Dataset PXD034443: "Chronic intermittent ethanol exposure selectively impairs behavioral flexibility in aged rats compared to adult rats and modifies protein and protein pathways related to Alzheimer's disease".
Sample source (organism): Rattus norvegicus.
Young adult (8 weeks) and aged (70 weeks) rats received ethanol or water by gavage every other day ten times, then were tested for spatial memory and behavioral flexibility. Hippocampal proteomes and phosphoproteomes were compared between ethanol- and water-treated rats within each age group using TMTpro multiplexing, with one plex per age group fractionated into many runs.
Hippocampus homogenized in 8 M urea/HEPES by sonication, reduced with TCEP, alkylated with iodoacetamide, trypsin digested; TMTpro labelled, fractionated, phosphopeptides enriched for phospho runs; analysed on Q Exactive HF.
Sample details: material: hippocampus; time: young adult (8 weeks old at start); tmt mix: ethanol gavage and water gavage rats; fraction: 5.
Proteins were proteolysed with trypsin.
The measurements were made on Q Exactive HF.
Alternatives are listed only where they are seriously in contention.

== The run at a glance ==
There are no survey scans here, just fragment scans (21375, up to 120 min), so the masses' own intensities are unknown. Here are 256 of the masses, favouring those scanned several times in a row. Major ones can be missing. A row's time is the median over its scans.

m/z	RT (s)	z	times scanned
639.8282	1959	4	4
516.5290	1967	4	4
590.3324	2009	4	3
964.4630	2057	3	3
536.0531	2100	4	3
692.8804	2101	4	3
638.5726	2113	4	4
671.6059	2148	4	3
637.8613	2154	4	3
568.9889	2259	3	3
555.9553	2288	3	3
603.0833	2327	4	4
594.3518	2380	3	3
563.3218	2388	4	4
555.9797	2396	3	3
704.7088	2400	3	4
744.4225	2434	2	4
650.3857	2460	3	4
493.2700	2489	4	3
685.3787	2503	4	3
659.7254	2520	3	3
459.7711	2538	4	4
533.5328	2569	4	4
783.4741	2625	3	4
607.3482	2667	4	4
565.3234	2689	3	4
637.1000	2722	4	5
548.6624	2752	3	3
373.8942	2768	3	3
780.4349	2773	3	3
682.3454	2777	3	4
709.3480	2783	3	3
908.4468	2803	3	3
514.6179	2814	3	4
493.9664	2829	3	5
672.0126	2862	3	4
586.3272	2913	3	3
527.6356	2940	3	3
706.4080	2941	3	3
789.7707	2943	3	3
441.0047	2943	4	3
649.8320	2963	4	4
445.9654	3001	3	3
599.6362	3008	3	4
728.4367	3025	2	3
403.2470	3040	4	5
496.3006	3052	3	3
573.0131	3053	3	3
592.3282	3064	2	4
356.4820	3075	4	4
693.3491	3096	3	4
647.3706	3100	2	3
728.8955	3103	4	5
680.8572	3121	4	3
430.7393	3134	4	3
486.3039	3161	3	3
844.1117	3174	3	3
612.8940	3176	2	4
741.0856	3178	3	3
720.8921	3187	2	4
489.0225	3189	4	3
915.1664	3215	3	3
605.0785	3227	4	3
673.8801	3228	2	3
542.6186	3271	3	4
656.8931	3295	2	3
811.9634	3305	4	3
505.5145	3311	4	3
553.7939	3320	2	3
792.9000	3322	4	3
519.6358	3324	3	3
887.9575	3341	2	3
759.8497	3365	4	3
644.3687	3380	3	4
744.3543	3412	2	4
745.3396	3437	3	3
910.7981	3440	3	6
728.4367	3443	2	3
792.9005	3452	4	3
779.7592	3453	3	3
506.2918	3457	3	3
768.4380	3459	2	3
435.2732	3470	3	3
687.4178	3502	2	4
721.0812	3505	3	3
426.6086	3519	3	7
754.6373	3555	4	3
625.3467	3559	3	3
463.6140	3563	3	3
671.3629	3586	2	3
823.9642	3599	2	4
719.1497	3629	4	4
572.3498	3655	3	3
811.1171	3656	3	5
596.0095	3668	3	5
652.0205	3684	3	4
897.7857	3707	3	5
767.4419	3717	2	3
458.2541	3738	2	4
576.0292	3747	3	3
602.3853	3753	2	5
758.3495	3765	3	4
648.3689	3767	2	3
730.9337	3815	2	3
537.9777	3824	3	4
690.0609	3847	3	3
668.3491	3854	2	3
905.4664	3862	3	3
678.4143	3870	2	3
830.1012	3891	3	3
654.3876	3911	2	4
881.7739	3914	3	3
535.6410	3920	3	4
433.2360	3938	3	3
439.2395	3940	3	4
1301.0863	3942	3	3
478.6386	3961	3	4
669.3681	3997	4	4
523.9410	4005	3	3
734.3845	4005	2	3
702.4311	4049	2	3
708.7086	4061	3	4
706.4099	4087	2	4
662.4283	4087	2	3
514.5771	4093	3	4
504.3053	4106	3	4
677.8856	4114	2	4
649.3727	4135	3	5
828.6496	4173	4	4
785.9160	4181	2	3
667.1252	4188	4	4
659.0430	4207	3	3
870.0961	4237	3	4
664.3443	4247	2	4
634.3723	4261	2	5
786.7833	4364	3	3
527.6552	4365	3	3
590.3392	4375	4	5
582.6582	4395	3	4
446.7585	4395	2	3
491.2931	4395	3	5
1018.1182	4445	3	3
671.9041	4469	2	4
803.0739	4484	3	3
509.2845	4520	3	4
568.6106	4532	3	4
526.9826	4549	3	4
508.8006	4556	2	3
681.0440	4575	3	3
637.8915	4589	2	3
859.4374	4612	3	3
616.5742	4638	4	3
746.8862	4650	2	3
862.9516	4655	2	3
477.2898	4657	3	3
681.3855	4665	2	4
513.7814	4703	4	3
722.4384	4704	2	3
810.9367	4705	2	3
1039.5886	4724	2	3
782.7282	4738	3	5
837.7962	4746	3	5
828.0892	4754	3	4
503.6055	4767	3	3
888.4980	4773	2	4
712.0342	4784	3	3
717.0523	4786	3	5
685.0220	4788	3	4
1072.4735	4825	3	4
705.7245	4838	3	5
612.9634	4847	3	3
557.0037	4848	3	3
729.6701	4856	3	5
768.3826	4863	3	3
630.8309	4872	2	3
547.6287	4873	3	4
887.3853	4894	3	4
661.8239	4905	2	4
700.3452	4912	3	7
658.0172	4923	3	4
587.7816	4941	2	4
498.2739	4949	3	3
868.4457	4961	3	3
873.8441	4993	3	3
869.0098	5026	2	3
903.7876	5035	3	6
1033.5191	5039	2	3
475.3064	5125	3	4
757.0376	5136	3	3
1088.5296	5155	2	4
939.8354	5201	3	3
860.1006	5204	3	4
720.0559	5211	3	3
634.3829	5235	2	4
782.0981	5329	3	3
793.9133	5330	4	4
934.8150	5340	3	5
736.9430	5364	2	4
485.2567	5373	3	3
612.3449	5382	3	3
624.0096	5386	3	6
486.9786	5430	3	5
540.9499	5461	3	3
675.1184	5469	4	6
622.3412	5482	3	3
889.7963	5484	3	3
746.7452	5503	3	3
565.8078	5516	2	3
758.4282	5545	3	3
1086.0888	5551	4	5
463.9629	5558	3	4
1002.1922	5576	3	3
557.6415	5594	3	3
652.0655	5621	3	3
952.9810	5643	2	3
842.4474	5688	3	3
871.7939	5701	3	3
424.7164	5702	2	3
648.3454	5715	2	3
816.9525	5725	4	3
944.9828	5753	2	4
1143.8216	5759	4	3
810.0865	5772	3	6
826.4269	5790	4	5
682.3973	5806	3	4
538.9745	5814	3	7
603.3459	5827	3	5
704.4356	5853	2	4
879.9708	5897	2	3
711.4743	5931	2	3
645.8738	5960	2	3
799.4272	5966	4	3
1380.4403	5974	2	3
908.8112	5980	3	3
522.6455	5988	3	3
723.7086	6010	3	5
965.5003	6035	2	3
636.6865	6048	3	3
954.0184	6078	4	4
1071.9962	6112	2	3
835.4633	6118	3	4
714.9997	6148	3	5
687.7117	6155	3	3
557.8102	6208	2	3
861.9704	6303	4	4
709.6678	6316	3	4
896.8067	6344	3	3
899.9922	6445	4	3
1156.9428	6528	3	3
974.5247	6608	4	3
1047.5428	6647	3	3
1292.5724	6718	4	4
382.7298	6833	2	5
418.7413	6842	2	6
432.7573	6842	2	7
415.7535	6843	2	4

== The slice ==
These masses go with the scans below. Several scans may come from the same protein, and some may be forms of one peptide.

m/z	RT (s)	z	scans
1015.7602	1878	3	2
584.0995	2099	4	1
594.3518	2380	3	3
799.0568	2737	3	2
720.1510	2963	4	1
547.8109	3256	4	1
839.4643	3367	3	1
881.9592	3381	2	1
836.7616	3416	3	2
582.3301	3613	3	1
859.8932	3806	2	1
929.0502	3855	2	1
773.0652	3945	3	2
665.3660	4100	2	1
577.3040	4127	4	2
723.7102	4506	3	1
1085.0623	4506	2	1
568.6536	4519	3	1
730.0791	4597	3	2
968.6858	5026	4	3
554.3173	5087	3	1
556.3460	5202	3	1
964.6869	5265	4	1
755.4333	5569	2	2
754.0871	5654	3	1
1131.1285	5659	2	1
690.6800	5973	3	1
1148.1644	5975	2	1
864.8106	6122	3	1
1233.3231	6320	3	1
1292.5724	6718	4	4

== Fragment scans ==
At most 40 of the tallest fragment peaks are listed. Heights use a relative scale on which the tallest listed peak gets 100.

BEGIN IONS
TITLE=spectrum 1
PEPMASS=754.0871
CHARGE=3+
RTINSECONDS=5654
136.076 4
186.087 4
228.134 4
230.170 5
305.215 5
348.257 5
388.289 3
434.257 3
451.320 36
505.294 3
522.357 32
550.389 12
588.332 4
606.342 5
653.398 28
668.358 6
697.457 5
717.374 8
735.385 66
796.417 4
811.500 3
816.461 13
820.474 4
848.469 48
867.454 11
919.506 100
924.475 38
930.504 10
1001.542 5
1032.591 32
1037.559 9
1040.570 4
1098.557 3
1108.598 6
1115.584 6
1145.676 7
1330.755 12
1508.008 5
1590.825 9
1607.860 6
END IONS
Proposed peptide: [TMTpro]-EATEIAILNANYMAK[TMTpro], confident, 99%
Ion assignments:
* 451.320 = y1
* 522.357 = y2
* 653.398 = y3
* 816.461 = y4
* 930.504 = y5
* 1001.542 = y6
* 1115.584 = y7
* 434.257 = b1
* 505.294 = b2
* 606.342 = b3
* 735.385 = b4
* 848.469 = b5
* 919.506 = b6
* 1032.591 = b7
* 1145.676 = b8
* 1330.755 = b10
* 1607.860 = b12
* 1098.557 = y7-NH3
* 588.332 = b3-H2O
* 717.374 = b4-H2O
* 1590.825 = b12-NH3
* 820.474 = a5
* 186.087 = int NA
* 228.134 = int LN
* 136.076 = imm Y
* 305.215 = intact tag

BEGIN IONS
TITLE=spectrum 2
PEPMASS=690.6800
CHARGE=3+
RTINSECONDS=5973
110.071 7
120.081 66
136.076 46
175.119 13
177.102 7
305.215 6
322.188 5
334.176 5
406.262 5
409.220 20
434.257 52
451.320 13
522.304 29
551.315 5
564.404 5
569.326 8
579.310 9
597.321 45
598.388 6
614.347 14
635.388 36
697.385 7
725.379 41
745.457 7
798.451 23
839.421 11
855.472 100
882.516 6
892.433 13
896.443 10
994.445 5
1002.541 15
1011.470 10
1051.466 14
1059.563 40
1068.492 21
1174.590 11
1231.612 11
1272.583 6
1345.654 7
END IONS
Proposed peptide: [TMTpro]-EYQNGDGFGYLLSFR, confident, 99%
Ion assignments:
* 175.119 = y1
* 322.188 = y2
* 409.220 = y3
* 522.304 = y4
* 635.388 = y5
* 798.451 = y6
* 855.472 = y7
* 1002.541 = y8
* 1059.563 = y9
* 1174.590 = y10
* 1231.612 = y11
* 1345.654 = y12
* 434.257 = b1
* 597.321 = b2
* 725.379 = b3
* 839.421 = b4
* 896.443 = b5
* 1011.470 = b6
* 1068.492 = b7
* 1272.583 = b9
* 579.310 = b2-H2O
* 994.445 = b6-NH3
* 1051.466 = b7-NH3
* 406.262 = a1
* 569.326 = a2
* 697.385 = a3
* 334.176 = int GYL
* 120.081 = imm F
* 136.076 = imm Y
* 305.215 = intact tag

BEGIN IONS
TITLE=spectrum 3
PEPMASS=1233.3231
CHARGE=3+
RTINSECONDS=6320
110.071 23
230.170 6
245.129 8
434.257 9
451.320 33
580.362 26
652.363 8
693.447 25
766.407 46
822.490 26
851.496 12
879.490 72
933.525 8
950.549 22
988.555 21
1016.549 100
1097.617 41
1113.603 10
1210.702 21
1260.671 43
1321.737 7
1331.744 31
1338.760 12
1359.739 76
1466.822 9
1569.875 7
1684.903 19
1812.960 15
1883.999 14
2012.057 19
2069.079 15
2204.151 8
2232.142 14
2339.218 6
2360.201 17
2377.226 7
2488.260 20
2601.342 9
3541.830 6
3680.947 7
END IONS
Proposed peptide: [TMTpro]-EFANIHPFVPLDQAQGYQQLFQELEK[TMTpro], confident, 99%
Ion assignments:
* 451.320 = y1
* 580.362 = y2
* 693.447 = y3
* 822.490 = y4
* 950.549 = y5
* 1097.617 = y6
* 1210.702 = y7
* 1338.760 = y8
* 1466.822 = y9
* 2339.218 = y17
* 434.257 = b1
* 652.363 = b3
* 766.407 = b4
* 879.490 = b5
* 1016.549 = b6
* 1113.603 = b7
* 1260.671 = b8
* 1359.739 = b9
* 1569.875 = b11
* 1684.903 = b12
* 1812.960 = b13
* 1883.999 = b14
* 2012.057 = b15
* 2069.079 = b16
* 2232.142 = b17
* 2360.201 = b18
* 2488.260 = b19
* 2601.342 = b20
* 933.525 = y5-NH3
* 1321.737 = y8-NH3
* 851.496 = a5
* 988.555 = a6
* 1331.744 = a9
* 2204.151 = a17
* 245.129 = int PF
* 110.071 = imm H

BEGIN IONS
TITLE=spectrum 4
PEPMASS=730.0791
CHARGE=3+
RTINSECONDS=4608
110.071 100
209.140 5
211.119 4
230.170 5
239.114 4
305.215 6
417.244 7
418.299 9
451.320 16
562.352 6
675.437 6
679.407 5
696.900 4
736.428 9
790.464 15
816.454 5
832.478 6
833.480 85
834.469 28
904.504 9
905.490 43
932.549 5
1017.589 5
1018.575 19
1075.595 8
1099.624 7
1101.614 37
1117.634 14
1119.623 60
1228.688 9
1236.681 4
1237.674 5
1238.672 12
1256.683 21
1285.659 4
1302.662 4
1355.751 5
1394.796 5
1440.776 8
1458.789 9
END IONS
Proposed peptide: [TMTpro]-IGSLDN[Deamidated]ITHVPGGGNK[TMTpro], confident, 98%
Ion assignments:
* 451.320 = y1
* 679.407 = y4
* 736.428 = y5
* 833.480 = y6
* 417.244 = y6++
* 932.549 = y7
* 418.299 = b1
* 562.352 = b3
* 675.437 = b4
* 790.464 = b5
* 905.490 = b6
* 1018.575 = b7
* 1119.623 = b8
* 1256.683 = b9
* 1355.751 = b10
* 816.454 = y6-NH3
* 1101.614 = b8-H2O
* 1238.672 = b9-H2O
* 1228.688 = a9
* 211.119 = int TH-CO
* 239.114 = int TH
* 110.071 = imm H
* 305.215 = intact tag

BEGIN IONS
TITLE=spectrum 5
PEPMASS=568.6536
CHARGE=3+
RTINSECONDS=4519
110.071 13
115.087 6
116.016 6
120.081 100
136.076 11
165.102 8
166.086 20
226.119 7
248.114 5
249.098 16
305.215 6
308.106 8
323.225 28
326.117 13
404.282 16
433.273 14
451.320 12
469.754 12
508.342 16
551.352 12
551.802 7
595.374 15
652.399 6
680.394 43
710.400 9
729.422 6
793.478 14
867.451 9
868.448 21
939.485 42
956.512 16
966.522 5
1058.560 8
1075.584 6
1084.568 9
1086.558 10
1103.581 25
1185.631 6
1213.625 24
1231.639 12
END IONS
Proposed peptide: [TMTpro]-VFELNSDSGK[TMTpro], confident, 99%
Ion assignments:
* 451.320 = y1
* 508.342 = y2
* 595.374 = y3
* 710.400 = y4
* 404.282 = b1
* 551.352 = b2
* 680.394 = b3
* 793.478 = b4
* 652.399 = a3
* 120.081 = imm F
* 305.215 = intact tag

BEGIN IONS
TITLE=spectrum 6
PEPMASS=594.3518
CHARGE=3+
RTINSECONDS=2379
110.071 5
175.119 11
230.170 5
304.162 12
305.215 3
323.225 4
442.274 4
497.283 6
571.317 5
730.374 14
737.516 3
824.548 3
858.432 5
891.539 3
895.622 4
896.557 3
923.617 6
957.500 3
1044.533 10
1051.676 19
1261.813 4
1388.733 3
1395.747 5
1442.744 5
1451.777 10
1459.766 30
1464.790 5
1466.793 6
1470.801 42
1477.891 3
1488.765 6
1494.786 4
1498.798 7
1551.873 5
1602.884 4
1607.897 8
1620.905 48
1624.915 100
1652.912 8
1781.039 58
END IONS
Proposed peptide: [TMTpro]-K[TMTpro]SVQPISEER, confident, 99%
Ion assignments:
* 175.119 = y1
* 304.162 = y2
* 730.374 = y6
* 858.432 = y7
* 957.500 = y8
* 1044.533 = y9
* 737.516 = b1
* 824.548 = b2
* 923.617 = b3
* 1051.676 = b4
* 1261.813 = b6
* 1477.891 = b8
* 895.622 = a3
* 1781.039 = precursor
* 305.215 = intact tag

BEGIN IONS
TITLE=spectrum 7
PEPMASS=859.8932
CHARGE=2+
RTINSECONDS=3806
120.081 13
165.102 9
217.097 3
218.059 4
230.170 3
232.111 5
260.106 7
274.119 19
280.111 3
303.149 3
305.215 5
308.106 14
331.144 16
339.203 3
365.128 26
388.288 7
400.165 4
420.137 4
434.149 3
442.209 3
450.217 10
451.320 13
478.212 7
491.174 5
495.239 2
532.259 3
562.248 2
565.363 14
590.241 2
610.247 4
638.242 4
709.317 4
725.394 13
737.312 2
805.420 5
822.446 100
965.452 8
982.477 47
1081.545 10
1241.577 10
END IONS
Proposed peptide: FC[Carbamidomethyl]GLC[Carbamidomethyl]VC[Carbamidomethyl]PC[Carbamidomethyl]NK[TMTpro], confident, 99%
Ion assignments:
* 451.320 = y1
* 565.363 = y2
* 725.394 = y3
* 822.446 = y4
* 982.477 = y5
* 1081.545 = y6
* 1241.577 = y7
* 308.106 = b2
* 365.128 = b3
* 478.212 = b4
* 638.242 = b5
* 737.312 = b6
* 805.420 = y4-NH3
* 965.452 = y5-NH3
* 280.111 = a2
* 450.217 = a4
* 610.247 = a5
* 709.317 = a6
* 218.059 = int C[Carbamidomethyl]G
* 232.111 = int C[Carbamidomethyl]V-CO
* 260.106 = int C[Carbamidomethyl]V
* 331.144 = int C[Carbamidomethyl]GL
* 420.137 = int C[Carbamidomethyl]VC[Carbamidomethyl]
* 491.174 = int C[Carbamidomethyl]GLC[Carbamidomethyl]
* 120.081 = imm F
* 305.215 = intact tag

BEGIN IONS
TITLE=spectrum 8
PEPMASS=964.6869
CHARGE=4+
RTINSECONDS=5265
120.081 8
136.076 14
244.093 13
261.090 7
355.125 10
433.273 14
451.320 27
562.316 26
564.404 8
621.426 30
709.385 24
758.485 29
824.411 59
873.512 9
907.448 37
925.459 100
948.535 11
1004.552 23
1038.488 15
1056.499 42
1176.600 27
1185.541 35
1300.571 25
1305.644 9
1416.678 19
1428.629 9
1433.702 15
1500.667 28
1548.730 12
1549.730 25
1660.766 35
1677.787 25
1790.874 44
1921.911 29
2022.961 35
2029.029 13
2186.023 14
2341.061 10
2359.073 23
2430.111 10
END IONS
Proposed peptide: [TMTpro]-QEFDTMEDQAGDYTMLQDQEGDMDHGLK[TMTpro], confident, 99%
Ion assignments:
* 451.320 = y1
* 564.404 = y2
* 621.426 = y3
* 758.485 = y4
* 873.512 = y5
* 1004.552 = y6
* 1176.600 = y8
* 1305.644 = y9
* 1433.702 = y10
* 1548.730 = y11
* 433.273 = b1
* 562.316 = b2
* 709.385 = b3
* 824.411 = b4
* 925.459 = b5
* 1056.499 = b6
* 1185.541 = b7
* 1300.571 = b8
* 1428.629 = b9
* 1416.678 = y10-NH3
* 907.448 = b5-H2O
* 1038.488 = b6-H2O
* 244.093 = int DQ
* 261.090 = int ME
* 120.081 = imm F
* 136.076 = imm Y

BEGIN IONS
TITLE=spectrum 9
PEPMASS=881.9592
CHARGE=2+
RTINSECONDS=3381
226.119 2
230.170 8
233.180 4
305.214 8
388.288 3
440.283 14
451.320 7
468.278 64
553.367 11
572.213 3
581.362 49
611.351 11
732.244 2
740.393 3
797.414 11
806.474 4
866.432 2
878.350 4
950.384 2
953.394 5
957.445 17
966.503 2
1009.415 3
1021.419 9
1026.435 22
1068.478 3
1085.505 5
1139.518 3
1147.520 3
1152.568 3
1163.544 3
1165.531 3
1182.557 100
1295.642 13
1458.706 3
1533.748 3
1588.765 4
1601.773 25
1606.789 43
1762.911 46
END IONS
Proposed peptide: [TMTpro]-YIPQC[Carbamidomethyl]GEC[Carbamidomethyl]K[TMTpro], confident, 99%
Ion assignments:
* 451.320 = y1
* 611.351 = y2
* 740.393 = y3
* 797.414 = y4
* 957.445 = y5
* 1085.505 = y6
* 1182.557 = y7
* 1295.642 = y8
* 468.278 = b1
* 581.362 = b2
* 806.474 = b4
* 966.503 = b5
* 1152.568 = b7
* 1068.478 = y6-NH3
* 1165.531 = y7-NH3
* 440.283 = a1
* 553.367 = a2
* 1762.911 = precursor
* 226.119 = int PQ
* 572.213 = int PQC[Carbamidomethyl]GE
* 732.244 = int PQC[Carbamidomethyl]GEC[Carbamidomethyl]
* 305.214 = intact tag

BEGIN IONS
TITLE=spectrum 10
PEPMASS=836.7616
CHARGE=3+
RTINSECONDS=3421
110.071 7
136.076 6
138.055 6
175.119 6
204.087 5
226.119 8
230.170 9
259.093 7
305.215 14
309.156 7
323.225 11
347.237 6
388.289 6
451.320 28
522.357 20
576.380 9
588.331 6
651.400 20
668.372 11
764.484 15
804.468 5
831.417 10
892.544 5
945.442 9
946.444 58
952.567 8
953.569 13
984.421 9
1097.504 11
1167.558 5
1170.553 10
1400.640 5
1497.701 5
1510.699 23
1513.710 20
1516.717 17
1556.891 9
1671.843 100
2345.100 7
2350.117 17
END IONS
Proposed peptide: [TMTpro]-GPENEDPQTESQQLEAK[TMTpro], confident, 99%
Ion assignments:
* 451.320 = y1
* 522.357 = y2
* 651.400 = y3
* 764.484 = y4
* 892.544 = y5
* 588.331 = b3
* 831.417 = b5
* 946.444 = b6
* 305.215 = intact tag

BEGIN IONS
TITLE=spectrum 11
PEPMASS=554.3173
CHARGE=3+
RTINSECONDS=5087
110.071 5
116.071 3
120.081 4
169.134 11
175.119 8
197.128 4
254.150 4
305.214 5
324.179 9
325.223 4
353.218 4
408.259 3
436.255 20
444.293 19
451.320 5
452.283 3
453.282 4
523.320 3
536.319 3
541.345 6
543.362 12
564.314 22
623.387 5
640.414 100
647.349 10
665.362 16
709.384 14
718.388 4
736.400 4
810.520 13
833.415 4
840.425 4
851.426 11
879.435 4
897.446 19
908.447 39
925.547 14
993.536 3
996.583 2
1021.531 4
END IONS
Proposed peptide: [TMTpro]-MQTADGLPVGVLR, confident, 99%
Ion assignments:
* 175.119 = y1
* 444.293 = y4
* 543.362 = y5
* 640.414 = y6
* 810.520 = y8
* 925.547 = y9
* 996.583 = y10
* 436.255 = b1
* 564.314 = b2
* 665.362 = b3
* 736.400 = b4
* 851.426 = b5
* 908.447 = b6
* 1021.531 = b7
* 623.387 = y6-NH3
* 647.349 = b3-H2O
* 718.388 = b4-H2O
* 833.415 = b5-H2O
* 408.259 = a1
* 536.319 = a2
* 993.536 = a7
* 169.134 = int PV-CO
* 197.128 = int PV
* 254.150 = int PVG
* 353.218 = int PVGV
* 305.214 = intact tag

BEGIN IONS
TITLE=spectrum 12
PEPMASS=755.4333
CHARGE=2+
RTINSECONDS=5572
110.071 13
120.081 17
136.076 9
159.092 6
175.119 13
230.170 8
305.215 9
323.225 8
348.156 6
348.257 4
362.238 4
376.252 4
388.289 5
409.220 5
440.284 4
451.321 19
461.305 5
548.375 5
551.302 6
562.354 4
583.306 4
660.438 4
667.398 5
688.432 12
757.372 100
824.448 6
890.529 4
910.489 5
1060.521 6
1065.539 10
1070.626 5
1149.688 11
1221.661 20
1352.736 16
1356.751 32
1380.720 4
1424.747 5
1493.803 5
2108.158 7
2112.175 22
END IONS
Proposed peptide: no reliable match

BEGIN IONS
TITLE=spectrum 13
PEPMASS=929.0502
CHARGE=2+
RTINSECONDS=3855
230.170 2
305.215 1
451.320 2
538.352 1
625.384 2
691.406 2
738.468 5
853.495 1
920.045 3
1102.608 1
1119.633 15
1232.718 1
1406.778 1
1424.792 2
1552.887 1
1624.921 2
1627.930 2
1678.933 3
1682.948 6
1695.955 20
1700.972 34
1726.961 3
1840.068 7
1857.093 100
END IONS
Proposed peptide: [TMTpro]-RTELSIDISSK[TMTpro], confident, 99%
Ion assignments:
* 451.320 = y1
* 538.352 = y2
* 625.384 = y3
* 738.468 = y4
* 853.495 = y5
* 691.406 = b3
* 1119.633 = b7
* 1232.718 = b8
* 1406.778 = b10
* 1102.608 = b7-NH3
* 920.045 = precursor-H2O++
* 1857.093 = precursor
* 305.215 = intact tag

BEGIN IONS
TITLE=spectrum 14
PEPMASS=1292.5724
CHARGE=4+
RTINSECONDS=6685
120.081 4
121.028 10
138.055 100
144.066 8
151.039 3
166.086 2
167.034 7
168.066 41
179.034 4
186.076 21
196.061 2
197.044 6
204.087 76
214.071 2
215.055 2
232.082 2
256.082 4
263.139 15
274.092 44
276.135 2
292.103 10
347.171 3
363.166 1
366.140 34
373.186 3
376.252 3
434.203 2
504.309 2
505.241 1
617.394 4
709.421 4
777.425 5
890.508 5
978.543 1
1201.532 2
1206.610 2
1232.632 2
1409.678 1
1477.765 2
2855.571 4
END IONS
Proposed peptide: unassigned

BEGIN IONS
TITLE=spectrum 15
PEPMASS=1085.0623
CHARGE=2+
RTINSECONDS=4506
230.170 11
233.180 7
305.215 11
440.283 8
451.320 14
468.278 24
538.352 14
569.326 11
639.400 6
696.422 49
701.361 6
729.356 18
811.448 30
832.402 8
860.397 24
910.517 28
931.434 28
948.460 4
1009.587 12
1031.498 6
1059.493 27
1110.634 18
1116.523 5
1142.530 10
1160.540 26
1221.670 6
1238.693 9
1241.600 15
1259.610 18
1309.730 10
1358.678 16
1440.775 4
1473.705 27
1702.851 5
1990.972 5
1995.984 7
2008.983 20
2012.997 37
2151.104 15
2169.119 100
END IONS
Proposed peptide: [TMTpro]-YTC[Carbamidomethyl]MAQTVVDGTSK[TMTpro], confident, 99%
Ion assignments:
* 451.320 = y1
* 538.352 = y2
* 639.400 = y3
* 696.422 = y4
* 811.448 = y5
* 910.517 = y6
* 1009.587 = y7
* 1110.634 = y8
* 1238.693 = y9
* 1309.730 = y10
* 1440.775 = y11
* 468.278 = b1
* 569.326 = b2
* 729.356 = b3
* 860.397 = b4
* 931.434 = b5
* 1059.493 = b6
* 1160.540 = b7
* 1259.610 = b8
* 1358.678 = b9
* 1473.705 = b10
* 1221.670 = y9-NH3
* 1142.530 = b7-H2O
* 1241.600 = b8-H2O
* 440.283 = a1
* 701.361 = a3
* 832.402 = a4
* 1031.498 = a6
* 2169.119 = precursor
* 305.215 = intact tag

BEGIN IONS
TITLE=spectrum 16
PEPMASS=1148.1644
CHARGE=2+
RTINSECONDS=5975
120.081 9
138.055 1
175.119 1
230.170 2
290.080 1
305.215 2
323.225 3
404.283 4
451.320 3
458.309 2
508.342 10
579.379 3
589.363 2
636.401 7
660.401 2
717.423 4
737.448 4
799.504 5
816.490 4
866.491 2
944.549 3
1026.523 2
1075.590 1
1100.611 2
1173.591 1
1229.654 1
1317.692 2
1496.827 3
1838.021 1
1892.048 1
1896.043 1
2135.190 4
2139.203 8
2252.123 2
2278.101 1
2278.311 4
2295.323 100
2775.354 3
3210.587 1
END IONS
Proposed peptide: [TMTpro]-VTK[TMTpro]EEWDVIEGLIR, fairly confident, 90%
Ion assignments:
* 175.119 = y1
* 458.309 = y4
* 799.504 = y7
* 1100.611 = y9
* 1229.654 = y10
* 1892.048 = y13
* 404.283 = b1
* 1496.827 = b7
* 1838.021 = b10
* 2295.323 = precursor
* 305.215 = intact tag

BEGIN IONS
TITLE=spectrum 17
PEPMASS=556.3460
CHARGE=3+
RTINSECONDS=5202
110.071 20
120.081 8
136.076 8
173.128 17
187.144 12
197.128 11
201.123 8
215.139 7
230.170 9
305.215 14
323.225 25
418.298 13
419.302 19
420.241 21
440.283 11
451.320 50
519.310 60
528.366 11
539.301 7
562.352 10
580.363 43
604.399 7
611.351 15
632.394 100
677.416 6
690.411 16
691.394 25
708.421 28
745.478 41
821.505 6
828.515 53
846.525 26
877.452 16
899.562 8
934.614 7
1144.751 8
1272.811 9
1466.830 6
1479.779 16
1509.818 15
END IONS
Proposed peptide: [TMTpro]-DVILTLQEK[TMTpro], confident, 99%
Ion assignments:
* 451.320 = y1
* 580.363 = y2
* 708.421 = y3
* 821.505 = y4
* 420.241 = b1
* 519.310 = b2
* 632.394 = b3
* 745.478 = b4
* 846.525 = b5
* 562.352 = y2-H2O
* 690.411 = y3-H2O
* 691.394 = y3-NH3
* 828.515 = b5-H2O
* 604.399 = a3
* 187.144 = int LT-CO
* 197.128 = int LT-H2O
* 215.139 = int LT
* 305.215 = intact tag

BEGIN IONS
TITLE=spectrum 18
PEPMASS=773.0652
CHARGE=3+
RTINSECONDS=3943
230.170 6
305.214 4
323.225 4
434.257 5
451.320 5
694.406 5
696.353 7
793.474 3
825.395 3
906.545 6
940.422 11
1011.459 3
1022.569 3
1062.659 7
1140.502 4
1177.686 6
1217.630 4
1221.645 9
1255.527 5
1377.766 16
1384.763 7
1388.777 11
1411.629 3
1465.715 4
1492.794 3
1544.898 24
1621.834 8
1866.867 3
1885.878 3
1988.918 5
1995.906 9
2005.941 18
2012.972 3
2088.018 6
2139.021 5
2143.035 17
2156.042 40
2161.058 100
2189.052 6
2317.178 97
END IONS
Proposed peptide: [TMTpro]-EFDEDAEDRLVNEK[TMTpro], confident, 99%
Ion assignments:
* 451.320 = y1
* 694.406 = y3
* 793.474 = y4
* 1062.659 = y6
* 1177.686 = y7
* 1377.766 = y9
* 1492.794 = y10
* 1621.834 = y11
* 434.257 = b1
* 696.353 = b3
* 825.395 = b4
* 940.422 = b5
* 1011.459 = b6
* 1140.502 = b7
* 1255.527 = b8
* 1411.629 = b9
* 1866.867 = b13
* 2317.178 = precursor
* 305.214 = intact tag

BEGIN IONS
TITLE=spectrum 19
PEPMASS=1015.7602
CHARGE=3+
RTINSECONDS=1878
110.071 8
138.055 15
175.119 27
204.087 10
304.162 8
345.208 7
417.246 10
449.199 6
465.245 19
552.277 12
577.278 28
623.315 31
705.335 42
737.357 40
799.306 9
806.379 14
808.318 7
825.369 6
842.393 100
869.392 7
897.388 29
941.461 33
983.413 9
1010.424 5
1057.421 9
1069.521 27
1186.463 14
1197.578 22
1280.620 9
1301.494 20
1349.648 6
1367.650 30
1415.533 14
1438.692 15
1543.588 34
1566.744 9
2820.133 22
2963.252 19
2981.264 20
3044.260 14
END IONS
Proposed peptide: [TMTpro]-C[Carbamidomethyl]SANC[Carbamidomethyl]C[Carbamidomethyl]EDNQASM[Oxidation]QQVHQC[Carbamidomethyl]IER, confident, 99%
Ion assignments:
* 175.119 = y1
* 304.162 = y2
* 417.246 = y3
* 577.278 = y4
* 705.335 = y5
* 842.393 = y6
* 941.461 = y7
* 1069.521 = y8
* 1197.578 = y9
* 465.245 = b1
* 552.277 = b2
* 623.315 = b3
* 737.357 = b4
* 897.388 = b5
* 1057.421 = b6
* 1186.463 = b7
* 1301.494 = b8
* 1415.533 = b9
* 1543.588 = b10
* 825.369 = y6-NH3
* 1280.620 = y10-CH4SO
* 1367.650 = y11-CH4SO
* 1438.692 = y12-CH4SO
* 1566.744 = y13-CH4SO
* 869.392 = a5
* 110.071 = imm H

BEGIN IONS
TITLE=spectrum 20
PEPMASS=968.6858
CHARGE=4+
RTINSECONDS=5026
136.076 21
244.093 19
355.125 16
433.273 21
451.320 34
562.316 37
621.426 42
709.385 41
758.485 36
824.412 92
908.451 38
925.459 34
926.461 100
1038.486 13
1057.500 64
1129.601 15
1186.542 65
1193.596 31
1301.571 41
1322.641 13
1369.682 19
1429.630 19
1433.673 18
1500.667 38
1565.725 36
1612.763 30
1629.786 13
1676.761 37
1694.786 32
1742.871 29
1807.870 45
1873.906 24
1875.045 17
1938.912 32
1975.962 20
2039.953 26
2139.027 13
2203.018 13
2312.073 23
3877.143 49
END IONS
Against scan 8, the neutral mass is about 16.00 Da heavier. Recurring here: that scan's b1, b2, b3, b4, b5, y1, y3 and y4.
Proposed peptide: [TMTpro]-QEFDTMEDQAGDYTMLQDQEGDM[Oxidation]DHGLK[TMTpro], tentative, 50%; alternatively [TMTpro]-QEFDTMEDQAGDYTM[Oxidation]LQDQEGDMDHGLK[TMTpro], doubtful, 35%
Same sequence; the site is what is uncertain.
Ion assignments for the first candidate:
* 451.320 = y1
* 621.426 = y3
* 758.485 = y4
* 433.273 = b1
* 562.316 = b2
* 709.385 = b3
* 824.412 = b4
* 925.459 = b5
* 1038.486 = b6-H2O
* 244.093 = int AGD
* 136.076 = imm Y

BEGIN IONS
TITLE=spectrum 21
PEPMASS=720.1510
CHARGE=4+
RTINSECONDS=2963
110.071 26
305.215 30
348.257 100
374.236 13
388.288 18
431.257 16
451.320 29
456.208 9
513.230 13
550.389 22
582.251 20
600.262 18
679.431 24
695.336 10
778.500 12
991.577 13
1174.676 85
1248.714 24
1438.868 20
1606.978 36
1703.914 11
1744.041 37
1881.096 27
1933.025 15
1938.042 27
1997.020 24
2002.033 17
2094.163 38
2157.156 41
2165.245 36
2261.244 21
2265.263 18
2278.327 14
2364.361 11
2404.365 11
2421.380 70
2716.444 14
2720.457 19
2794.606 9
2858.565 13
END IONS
Proposed peptide: [TMTpro]-C[Trioxidation]GSLGNIHHK[TMTpro]PGGGQVEVK[TMTpro], fairly confident, 90%
Ion assignments:
* 451.320 = y1
* 550.389 = y2
* 679.431 = y3
* 778.500 = y4
* 1174.676 = y9
* 1606.978 = y10
* 1744.041 = y11
* 1881.096 = y12
* 2165.245 = y15
* 2278.327 = y16
* 456.208 = b1
* 513.230 = b2
* 600.262 = b3
* 1703.914 = b10
* 2404.365 = y18-H2O
* 582.251 = b3-H2O
* 695.336 = b4-H2O
* 110.071 = imm H
* 305.215 = intact tag

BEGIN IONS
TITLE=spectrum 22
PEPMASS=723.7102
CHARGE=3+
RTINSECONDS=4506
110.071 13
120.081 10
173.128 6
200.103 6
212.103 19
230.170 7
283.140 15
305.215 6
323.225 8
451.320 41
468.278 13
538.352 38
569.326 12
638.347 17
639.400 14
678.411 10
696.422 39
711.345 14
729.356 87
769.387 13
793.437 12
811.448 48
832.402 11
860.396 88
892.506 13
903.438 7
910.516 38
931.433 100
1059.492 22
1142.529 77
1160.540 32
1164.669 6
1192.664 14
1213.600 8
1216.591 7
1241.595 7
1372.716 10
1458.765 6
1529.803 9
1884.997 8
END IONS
Same neutral mass as scan 15, in a different charge state and at about the same time. Recurring here: scan 15's b6, b7, y1, y2, y3, y4, y5 and y6.
Proposed peptide: [TMTpro]-YTC[Carbamidomethyl]MAQTVVDGTSK[TMTpro], confident, 99%
Ion assignments:
* 451.320 = y1
* 538.352 = y2
* 639.400 = y3
* 696.422 = y4
* 811.448 = y5
* 910.516 = y6
* 468.278 = b1
* 569.326 = b2
* 729.356 = b3
* 860.396 = b4
* 931.433 = b5
* 1059.492 = b6
* 1160.540 = b7
* 678.411 = y4-H2O
* 793.437 = y5-H2O
* 892.506 = y6-H2O
* 711.345 = b3-H2O
* 1142.529 = b7-H2O
* 1241.595 = b8-H2O
* 832.402 = a4
* 903.438 = a5
* 200.103 = int AQ
* 305.215 = intact tag

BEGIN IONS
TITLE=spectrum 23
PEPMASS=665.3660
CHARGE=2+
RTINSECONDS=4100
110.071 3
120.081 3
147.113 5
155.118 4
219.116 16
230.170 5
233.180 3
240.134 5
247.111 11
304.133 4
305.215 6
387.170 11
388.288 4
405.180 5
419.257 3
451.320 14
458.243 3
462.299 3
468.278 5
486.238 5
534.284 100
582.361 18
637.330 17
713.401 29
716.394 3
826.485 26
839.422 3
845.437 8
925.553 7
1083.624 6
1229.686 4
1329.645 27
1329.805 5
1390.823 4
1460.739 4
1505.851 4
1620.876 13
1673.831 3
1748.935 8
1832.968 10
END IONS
Proposed peptide: M[Oxidation]VGTVIMMK[TMTpro], confident, 99%
Ion assignments:
* 451.320 = y1
* 582.361 = y2
* 713.401 = y3
* 826.485 = y4
* 925.553 = y5
* 1083.624 = y7
* 247.111 = b2
* 304.133 = b3
* 405.180 = b4
* 240.134 = b3-CH4SO
* 387.170 = b4-H2O
* 486.238 = b5-H2O
* 219.116 = a2
* 305.215 = intact tag

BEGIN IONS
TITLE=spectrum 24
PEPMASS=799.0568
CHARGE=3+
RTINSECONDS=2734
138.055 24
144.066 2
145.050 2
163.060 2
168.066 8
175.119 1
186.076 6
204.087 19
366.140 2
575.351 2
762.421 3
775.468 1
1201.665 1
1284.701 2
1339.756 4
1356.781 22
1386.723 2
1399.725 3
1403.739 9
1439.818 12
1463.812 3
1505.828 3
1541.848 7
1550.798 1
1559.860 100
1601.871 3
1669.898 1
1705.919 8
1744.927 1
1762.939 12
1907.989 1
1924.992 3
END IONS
Proposed peptide: [TMTpro]-N[Glycan:HexNAc2Hex3Fuc1]YTVVLSTR, fairly confident, 90%
Ion assignments:
* 175.119 = y1
* 575.351 = y5
* 775.468 = y7
* 138.055 = oxonium HexNAc fragment
* 144.066 = oxonium HexNAc fragment
* 168.066 = oxonium HexNAc-2H2O
* 186.076 = oxonium HexNAc-H2O
* 204.087 = oxonium HexNAc
* 366.140 = oxonium HexHexNAc
* 1356.781 = Y0
* 1559.860 = Y1
* 1705.919 = Y1+Fuc
* 1762.939 = Y2
* 1924.992 = Y3

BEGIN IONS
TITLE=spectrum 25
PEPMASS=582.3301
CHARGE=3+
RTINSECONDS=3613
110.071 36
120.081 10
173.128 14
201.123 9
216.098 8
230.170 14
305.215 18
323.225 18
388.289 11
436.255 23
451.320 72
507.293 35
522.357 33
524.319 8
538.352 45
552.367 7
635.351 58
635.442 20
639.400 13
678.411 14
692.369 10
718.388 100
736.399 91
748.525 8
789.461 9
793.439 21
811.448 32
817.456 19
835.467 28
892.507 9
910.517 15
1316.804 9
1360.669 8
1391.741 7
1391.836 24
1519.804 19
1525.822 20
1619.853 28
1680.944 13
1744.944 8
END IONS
Compared with scan 22, the neutral mass is about 424.14 Da lighter. The peaks in common include that scan's y1, y2, y3, y5 and y6. Shifted by that mass: that scan's b4 to 436.255 (b1 here), b5 to 507.293 (b2 here), b6 to 635.351 (b3 here), b7 to 736.399 (b4 here).
Proposed peptide: [TMTpro]-MAQTVVDGTSK[TMTpro], confident, 99%
Ion assignments:
* 451.320 = y1
* 538.352 = y2
* 639.400 = y3
* 811.448 = y5
* 910.517 = y6
* 436.255 = b1
* 507.293 = b2
* 635.351 = b3
* 736.399 = b4
* 835.467 = b5
* 678.411 = y4-H2O
* 793.439 = y5-H2O
* 892.507 = y6-H2O
* 718.388 = b4-H2O
* 817.456 = b5-H2O
* 173.128 = int TV-CO
* 201.123 = int TV
* 305.215 = intact tag

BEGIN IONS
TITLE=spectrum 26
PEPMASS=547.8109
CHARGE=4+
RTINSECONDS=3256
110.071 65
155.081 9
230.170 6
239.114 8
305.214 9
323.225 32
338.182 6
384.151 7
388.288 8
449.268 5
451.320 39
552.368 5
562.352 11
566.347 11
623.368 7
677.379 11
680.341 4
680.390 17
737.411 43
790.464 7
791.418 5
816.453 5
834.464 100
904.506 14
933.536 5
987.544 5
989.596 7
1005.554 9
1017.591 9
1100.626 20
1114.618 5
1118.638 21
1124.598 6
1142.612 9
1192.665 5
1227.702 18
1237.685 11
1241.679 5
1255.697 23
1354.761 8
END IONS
The same neutral mass as scan 4, at another charge, but 23 min earlier. A modification may sit on another residue here, which would move the fragments between the two sites. The peaks in common include scan 4's b3, b5 and y1.
Proposed peptide: [TMTpro]-IGSLDNITHVPGGGN[Deamidated]K[TMTpro], confident, 99%
Ion assignments:
* 451.320 = y1
* 566.347 = y2
* 623.368 = y3
* 680.390 = y4
* 737.411 = y5
* 834.464 = y6
* 933.536 = y7
* 562.352 = b3
* 790.464 = b5
* 904.506 = b6
* 1017.591 = b7
* 1118.638 = b8
* 1255.697 = b9
* 1354.761 = b10
* 1100.626 = b8-H2O
* 1237.685 = b9-H2O
* 989.596 = a7
* 1227.702 = a9
* 155.081 = int PG
* 239.114 = int TH
* 338.182 = int THV
* 384.151 = int PGGGN[Deamidated]
* 110.071 = imm H
* 305.214 = intact tag

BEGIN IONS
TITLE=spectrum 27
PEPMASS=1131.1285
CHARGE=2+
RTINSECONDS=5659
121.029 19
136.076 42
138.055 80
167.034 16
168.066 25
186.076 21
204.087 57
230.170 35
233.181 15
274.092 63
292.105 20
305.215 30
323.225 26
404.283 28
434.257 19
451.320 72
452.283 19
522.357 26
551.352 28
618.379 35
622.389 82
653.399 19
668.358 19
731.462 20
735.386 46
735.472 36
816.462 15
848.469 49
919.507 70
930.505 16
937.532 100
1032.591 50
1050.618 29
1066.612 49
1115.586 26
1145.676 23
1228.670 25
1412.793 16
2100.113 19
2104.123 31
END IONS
Proposed peptide: [TMTpro]-EATEIAILNANYMAK[TMTpro] selected as M+1, confident, 99%
Ion assignments:
* 451.320 = y1
* 522.357 = y2
* 653.399 = y3
* 816.462 = y4
* 930.505 = y5
* 1115.586 = y7
* 1228.670 = y8
* 1412.793 = y10
* 434.257 = b1
* 735.386 = b4
* 848.469 = b5
* 919.507 = b6
* 1032.591 = b7
* 1145.676 = b8
* 136.076 = imm Y
* 305.215 = intact tag

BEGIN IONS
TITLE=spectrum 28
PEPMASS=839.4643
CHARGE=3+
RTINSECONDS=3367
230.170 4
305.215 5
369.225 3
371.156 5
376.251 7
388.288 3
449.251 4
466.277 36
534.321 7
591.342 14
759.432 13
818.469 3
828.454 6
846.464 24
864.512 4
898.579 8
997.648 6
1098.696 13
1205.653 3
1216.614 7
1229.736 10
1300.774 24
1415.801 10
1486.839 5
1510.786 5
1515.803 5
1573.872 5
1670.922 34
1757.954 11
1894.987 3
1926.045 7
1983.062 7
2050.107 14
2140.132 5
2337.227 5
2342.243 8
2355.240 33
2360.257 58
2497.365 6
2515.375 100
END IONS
Proposed peptide: [TMTpro]-AGTGPASPSADAMTVK[TMTpro]PPPR, confident, 99%
Ion assignments:
* 369.225 = y3
* 466.277 = y4
* 898.579 = y5
* 997.648 = y6
* 1098.696 = y7
* 1229.736 = y8
* 1300.774 = y9
* 1415.801 = y10
* 1486.839 = y11
* 1573.872 = y12
* 1670.922 = y13
* 1757.954 = y14
* 1926.045 = y16
* 1983.062 = y17
* 376.251 = b1
* 534.321 = b3
* 591.342 = b4
* 759.432 = b6
* 846.464 = b7
* 1216.614 = b11
* 449.251 = y4-NH3
* 828.454 = b7-H2O
* 818.469 = a7
* 371.156 = int PSAD
* 305.215 = intact tag

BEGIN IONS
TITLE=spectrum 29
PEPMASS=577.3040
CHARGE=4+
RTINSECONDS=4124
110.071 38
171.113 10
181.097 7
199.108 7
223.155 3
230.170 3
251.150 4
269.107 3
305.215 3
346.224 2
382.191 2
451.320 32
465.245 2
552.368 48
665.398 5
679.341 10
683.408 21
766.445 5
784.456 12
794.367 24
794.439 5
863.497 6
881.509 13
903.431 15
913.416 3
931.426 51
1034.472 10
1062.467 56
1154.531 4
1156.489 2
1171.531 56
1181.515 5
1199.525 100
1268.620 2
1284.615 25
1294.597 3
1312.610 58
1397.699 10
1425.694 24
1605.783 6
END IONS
Proposed peptide: [TMTpro]-C[Carbamidomethyl]VDDHMHLIPTMTK[TMTpro], confident, 99%
Ion assignments:
* 451.320 = y1
* 552.368 = y2
* 683.408 = y3
* 784.456 = y4
* 881.509 = y5
* 465.245 = b1
* 679.341 = b3
* 794.367 = b4
* 931.426 = b5
* 1062.467 = b6
* 1199.525 = b7
* 1312.610 = b8
* 1425.694 = b9
* 665.398 = y3-H2O
* 766.445 = y4-H2O
* 863.497 = y5-H2O
* 913.416 = b5-H2O
* 1181.515 = b7-H2O
* 1294.597 = b8-H2O
* 1605.783 = b11-H2O
* 903.431 = a5
* 1034.472 = a6
* 1171.531 = a7
* 1284.615 = a8
* 1397.699 = a9
* 171.113 = int PT-CO
* 181.097 = int PT-H2O
* 199.108 = int PT
* 223.155 = int HL-CO
* 251.150 = int HL
* 269.107 = int HM
* 382.191 = int MHL
* 110.071 = imm H
* 305.215 = intact tag

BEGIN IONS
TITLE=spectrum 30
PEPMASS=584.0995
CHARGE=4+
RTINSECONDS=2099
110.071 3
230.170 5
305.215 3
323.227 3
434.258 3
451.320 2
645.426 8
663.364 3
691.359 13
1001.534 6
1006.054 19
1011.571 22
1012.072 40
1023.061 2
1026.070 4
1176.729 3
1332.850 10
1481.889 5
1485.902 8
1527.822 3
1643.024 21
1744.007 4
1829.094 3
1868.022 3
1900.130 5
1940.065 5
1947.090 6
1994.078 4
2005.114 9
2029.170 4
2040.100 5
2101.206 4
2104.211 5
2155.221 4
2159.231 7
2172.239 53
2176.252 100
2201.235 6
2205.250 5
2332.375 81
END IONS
Proposed peptide: [TMTpro]-EAGEPGRPGTK[TMTpro]PPK[TMTpro], fairly confident, 90%
Ion assignments:
* 451.320 = y1
* 645.426 = y3
* 1332.850 = y7
* 1643.024 = y10
* 1829.094 = y12
* 1900.130 = y13
* 434.258 = b1
* 691.359 = b4
* 1001.534 = b7
* 663.364 = a4
* 305.215 = intact tag

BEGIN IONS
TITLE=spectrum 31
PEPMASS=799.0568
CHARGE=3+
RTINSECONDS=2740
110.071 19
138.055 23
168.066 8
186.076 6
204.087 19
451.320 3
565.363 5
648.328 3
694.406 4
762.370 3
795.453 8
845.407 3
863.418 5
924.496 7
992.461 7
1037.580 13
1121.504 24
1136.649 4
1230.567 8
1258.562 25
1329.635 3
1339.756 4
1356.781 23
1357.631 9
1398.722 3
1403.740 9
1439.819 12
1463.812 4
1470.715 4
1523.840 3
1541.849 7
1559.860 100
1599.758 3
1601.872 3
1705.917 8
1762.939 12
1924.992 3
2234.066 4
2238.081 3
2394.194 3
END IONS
Proposed peptide: unassigned

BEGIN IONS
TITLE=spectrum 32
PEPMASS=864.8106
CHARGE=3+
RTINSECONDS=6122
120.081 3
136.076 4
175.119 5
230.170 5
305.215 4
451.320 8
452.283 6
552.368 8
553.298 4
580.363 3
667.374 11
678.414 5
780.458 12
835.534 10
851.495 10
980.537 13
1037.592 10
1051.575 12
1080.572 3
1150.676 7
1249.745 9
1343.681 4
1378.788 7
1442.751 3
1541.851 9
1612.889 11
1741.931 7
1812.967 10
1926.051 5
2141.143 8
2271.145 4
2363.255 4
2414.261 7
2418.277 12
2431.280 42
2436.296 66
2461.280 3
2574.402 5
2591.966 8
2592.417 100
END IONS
Proposed peptide: [TMTpro]-FSQLAEAYEVLSDEVK[TMTpro]R, confident, 99%
Ion assignments:
* 175.119 = y1
* 835.534 = y4
* 1037.592 = y6
* 1150.676 = y7
* 1249.745 = y8
* 1378.788 = y9
* 1541.851 = y10
* 1612.889 = y11
* 1741.931 = y12
* 1812.967 = y13
* 1926.051 = y14
* 2141.143 = y16
* 452.283 = b1
* 667.374 = b3
* 780.458 = b4
* 851.495 = b5
* 980.537 = b6
* 1051.575 = b7
* 1343.681 = b9
* 1442.751 = b10
* 2592.417 = precursor
* 120.081 = imm F
* 136.076 = imm Y
* 305.215 = intact tag

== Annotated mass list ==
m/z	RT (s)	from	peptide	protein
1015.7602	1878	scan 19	[TMTpro]-C[Carbamidomethyl]SANC[Carbamidomethyl]C[Carbamidomethyl]EDNQASM[Oxidation]QQVHQC[Carbamidomethyl]IER	Fam136a
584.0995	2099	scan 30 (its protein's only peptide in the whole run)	[TMTpro]-EAGEPGRPGTK[TMTpro]PPK[TMTpro]	Setd1a (rests on one peptide)
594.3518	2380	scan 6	[TMTpro]-K[TMTpro]SVQPISEER	Septin9
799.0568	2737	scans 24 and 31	[TMTpro]-N[Glycan:HexNAc2Hex3Fuc1]YTVVLSTR	Epdr1
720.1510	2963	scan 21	[TMTpro]-C[Trioxidation]GSLGNIHHK[TMTpro]PGGGQVEVK[TMTpro]	Mapt
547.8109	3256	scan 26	[TMTpro]-IGSLDNITHVPGGGN[Deamidated]K[TMTpro]	Mapt
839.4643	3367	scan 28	[TMTpro]-AGTGPASPSADAMTVK[TMTpro]PPPR	Cntn2
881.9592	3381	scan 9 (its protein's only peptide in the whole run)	[TMTpro]-YIPQC[Carbamidomethyl]GEC[Carbamidomethyl]K[TMTpro]	Adh5 (rests on one peptide)
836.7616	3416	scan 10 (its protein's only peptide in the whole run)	[TMTpro]-GPENEDPQTESQQLEAK[TMTpro]	Bag3 (rests on one peptide)
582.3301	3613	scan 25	[TMTpro]-MAQTVVDGTSK[TMTpro]	Cntn2
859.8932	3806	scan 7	FC[Carbamidomethyl]GLC[Carbamidomethyl]VC[Carbamidomethyl]PC[Carbamidomethyl]NK[TMTpro]	Snap25
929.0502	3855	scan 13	[TMTpro]-RTELSIDISSK[TMTpro]	Septin9
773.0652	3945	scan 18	[TMTpro]-EFDEDAEDRLVNEK[TMTpro]	a variant or close relative of Septin9
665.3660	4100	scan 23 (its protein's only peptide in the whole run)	M[Oxidation]VGTVIMMK[TMTpro]	Vsnl1 (rests on one peptide)
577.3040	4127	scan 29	[TMTpro]-C[Carbamidomethyl]VDDHMHLIPTMTK[TMTpro]	Fam136a
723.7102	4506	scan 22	[TMTpro]-YTC[Carbamidomethyl]MAQTVVDGTSK[TMTpro]	Cntn2
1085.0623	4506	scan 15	[TMTpro]-YTC[Carbamidomethyl]MAQTVVDGTSK[TMTpro]	Cntn2
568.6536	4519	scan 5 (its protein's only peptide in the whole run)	[TMTpro]-VFELNSDSGK[TMTpro]	Bsdc1 (rests on one peptide)
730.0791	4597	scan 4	[TMTpro]-IGSLDN[Deamidated]ITHVPGGGNK[TMTpro]	Mapt
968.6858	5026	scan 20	[TMTpro]-QEFDTMEDQAGDYTMLQDQEGDM[Oxidation]DHGLK[TMTpro] (site uncertain)	Mapt
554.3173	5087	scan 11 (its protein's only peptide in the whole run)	[TMTpro]-MQTADGLPVGVLR	Larp6 (rests on one peptide)
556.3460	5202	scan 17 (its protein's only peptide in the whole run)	[TMTpro]-DVILTLQEK[TMTpro]	Frmpd4 (rests on one peptide)
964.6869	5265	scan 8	[TMTpro]-QEFDTMEDQAGDYTMLQDQEGDMDHGLK[TMTpro]	Mapt
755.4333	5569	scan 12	unlabelled	-
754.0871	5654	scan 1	[TMTpro]-EATEIAILNANYMAK[TMTpro]	Gldc
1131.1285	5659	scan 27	[TMTpro]-EATEIAILNANYMAK[TMTpro] selected as M+1	Gldc
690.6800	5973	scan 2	[TMTpro]-EYQNGDGFGYLLSFR	Cntn2
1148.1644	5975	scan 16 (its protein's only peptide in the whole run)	[TMTpro]-VTK[TMTpro]EEWDVIEGLIR	Decr1 (rests on one peptide)
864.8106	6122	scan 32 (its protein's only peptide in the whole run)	[TMTpro]-FSQLAEAYEVLSDEVK[TMTpro]R	Dnaja3 (rests on one peptide)
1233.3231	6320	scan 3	[TMTpro]-EFANIHPFVPLDQAQGYQQLFQELEK[TMTpro]	Gldc
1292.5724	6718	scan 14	unlabelled	-

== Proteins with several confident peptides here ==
- Scans 1, 3 and 27: 2 peptides of Glycine cleavage system P protein (Gldc, A0A8I6AWV3). These scans cover residues 567-592 and 820-834 of its 1012 residues.
- Scans 2, 15, 22, 25 and 28: 4 peptides of Contactin-2 (Cntn2, P22063). These scans cover residues 587-600, 739-753 and 896-915 of its 1040 residues.
- Scans 4, 8, 20, 21 and 26: 3 peptides of Microtubule-associated protein tau (Mapt, P19332). These scans cover residues 6-33, 633-651 and 665-680 of its 752 residues.
- Scans 6, 13 and 18: 3 peptides of Septin-9 (Septin9, Q9QZR6) or of its close relatives.
- Scans 19 and 29: 2 peptides of Protein FAM136A (Fam136a, B0BN94). These scans cover residues 35-56 and 114-127 of its 138 residues.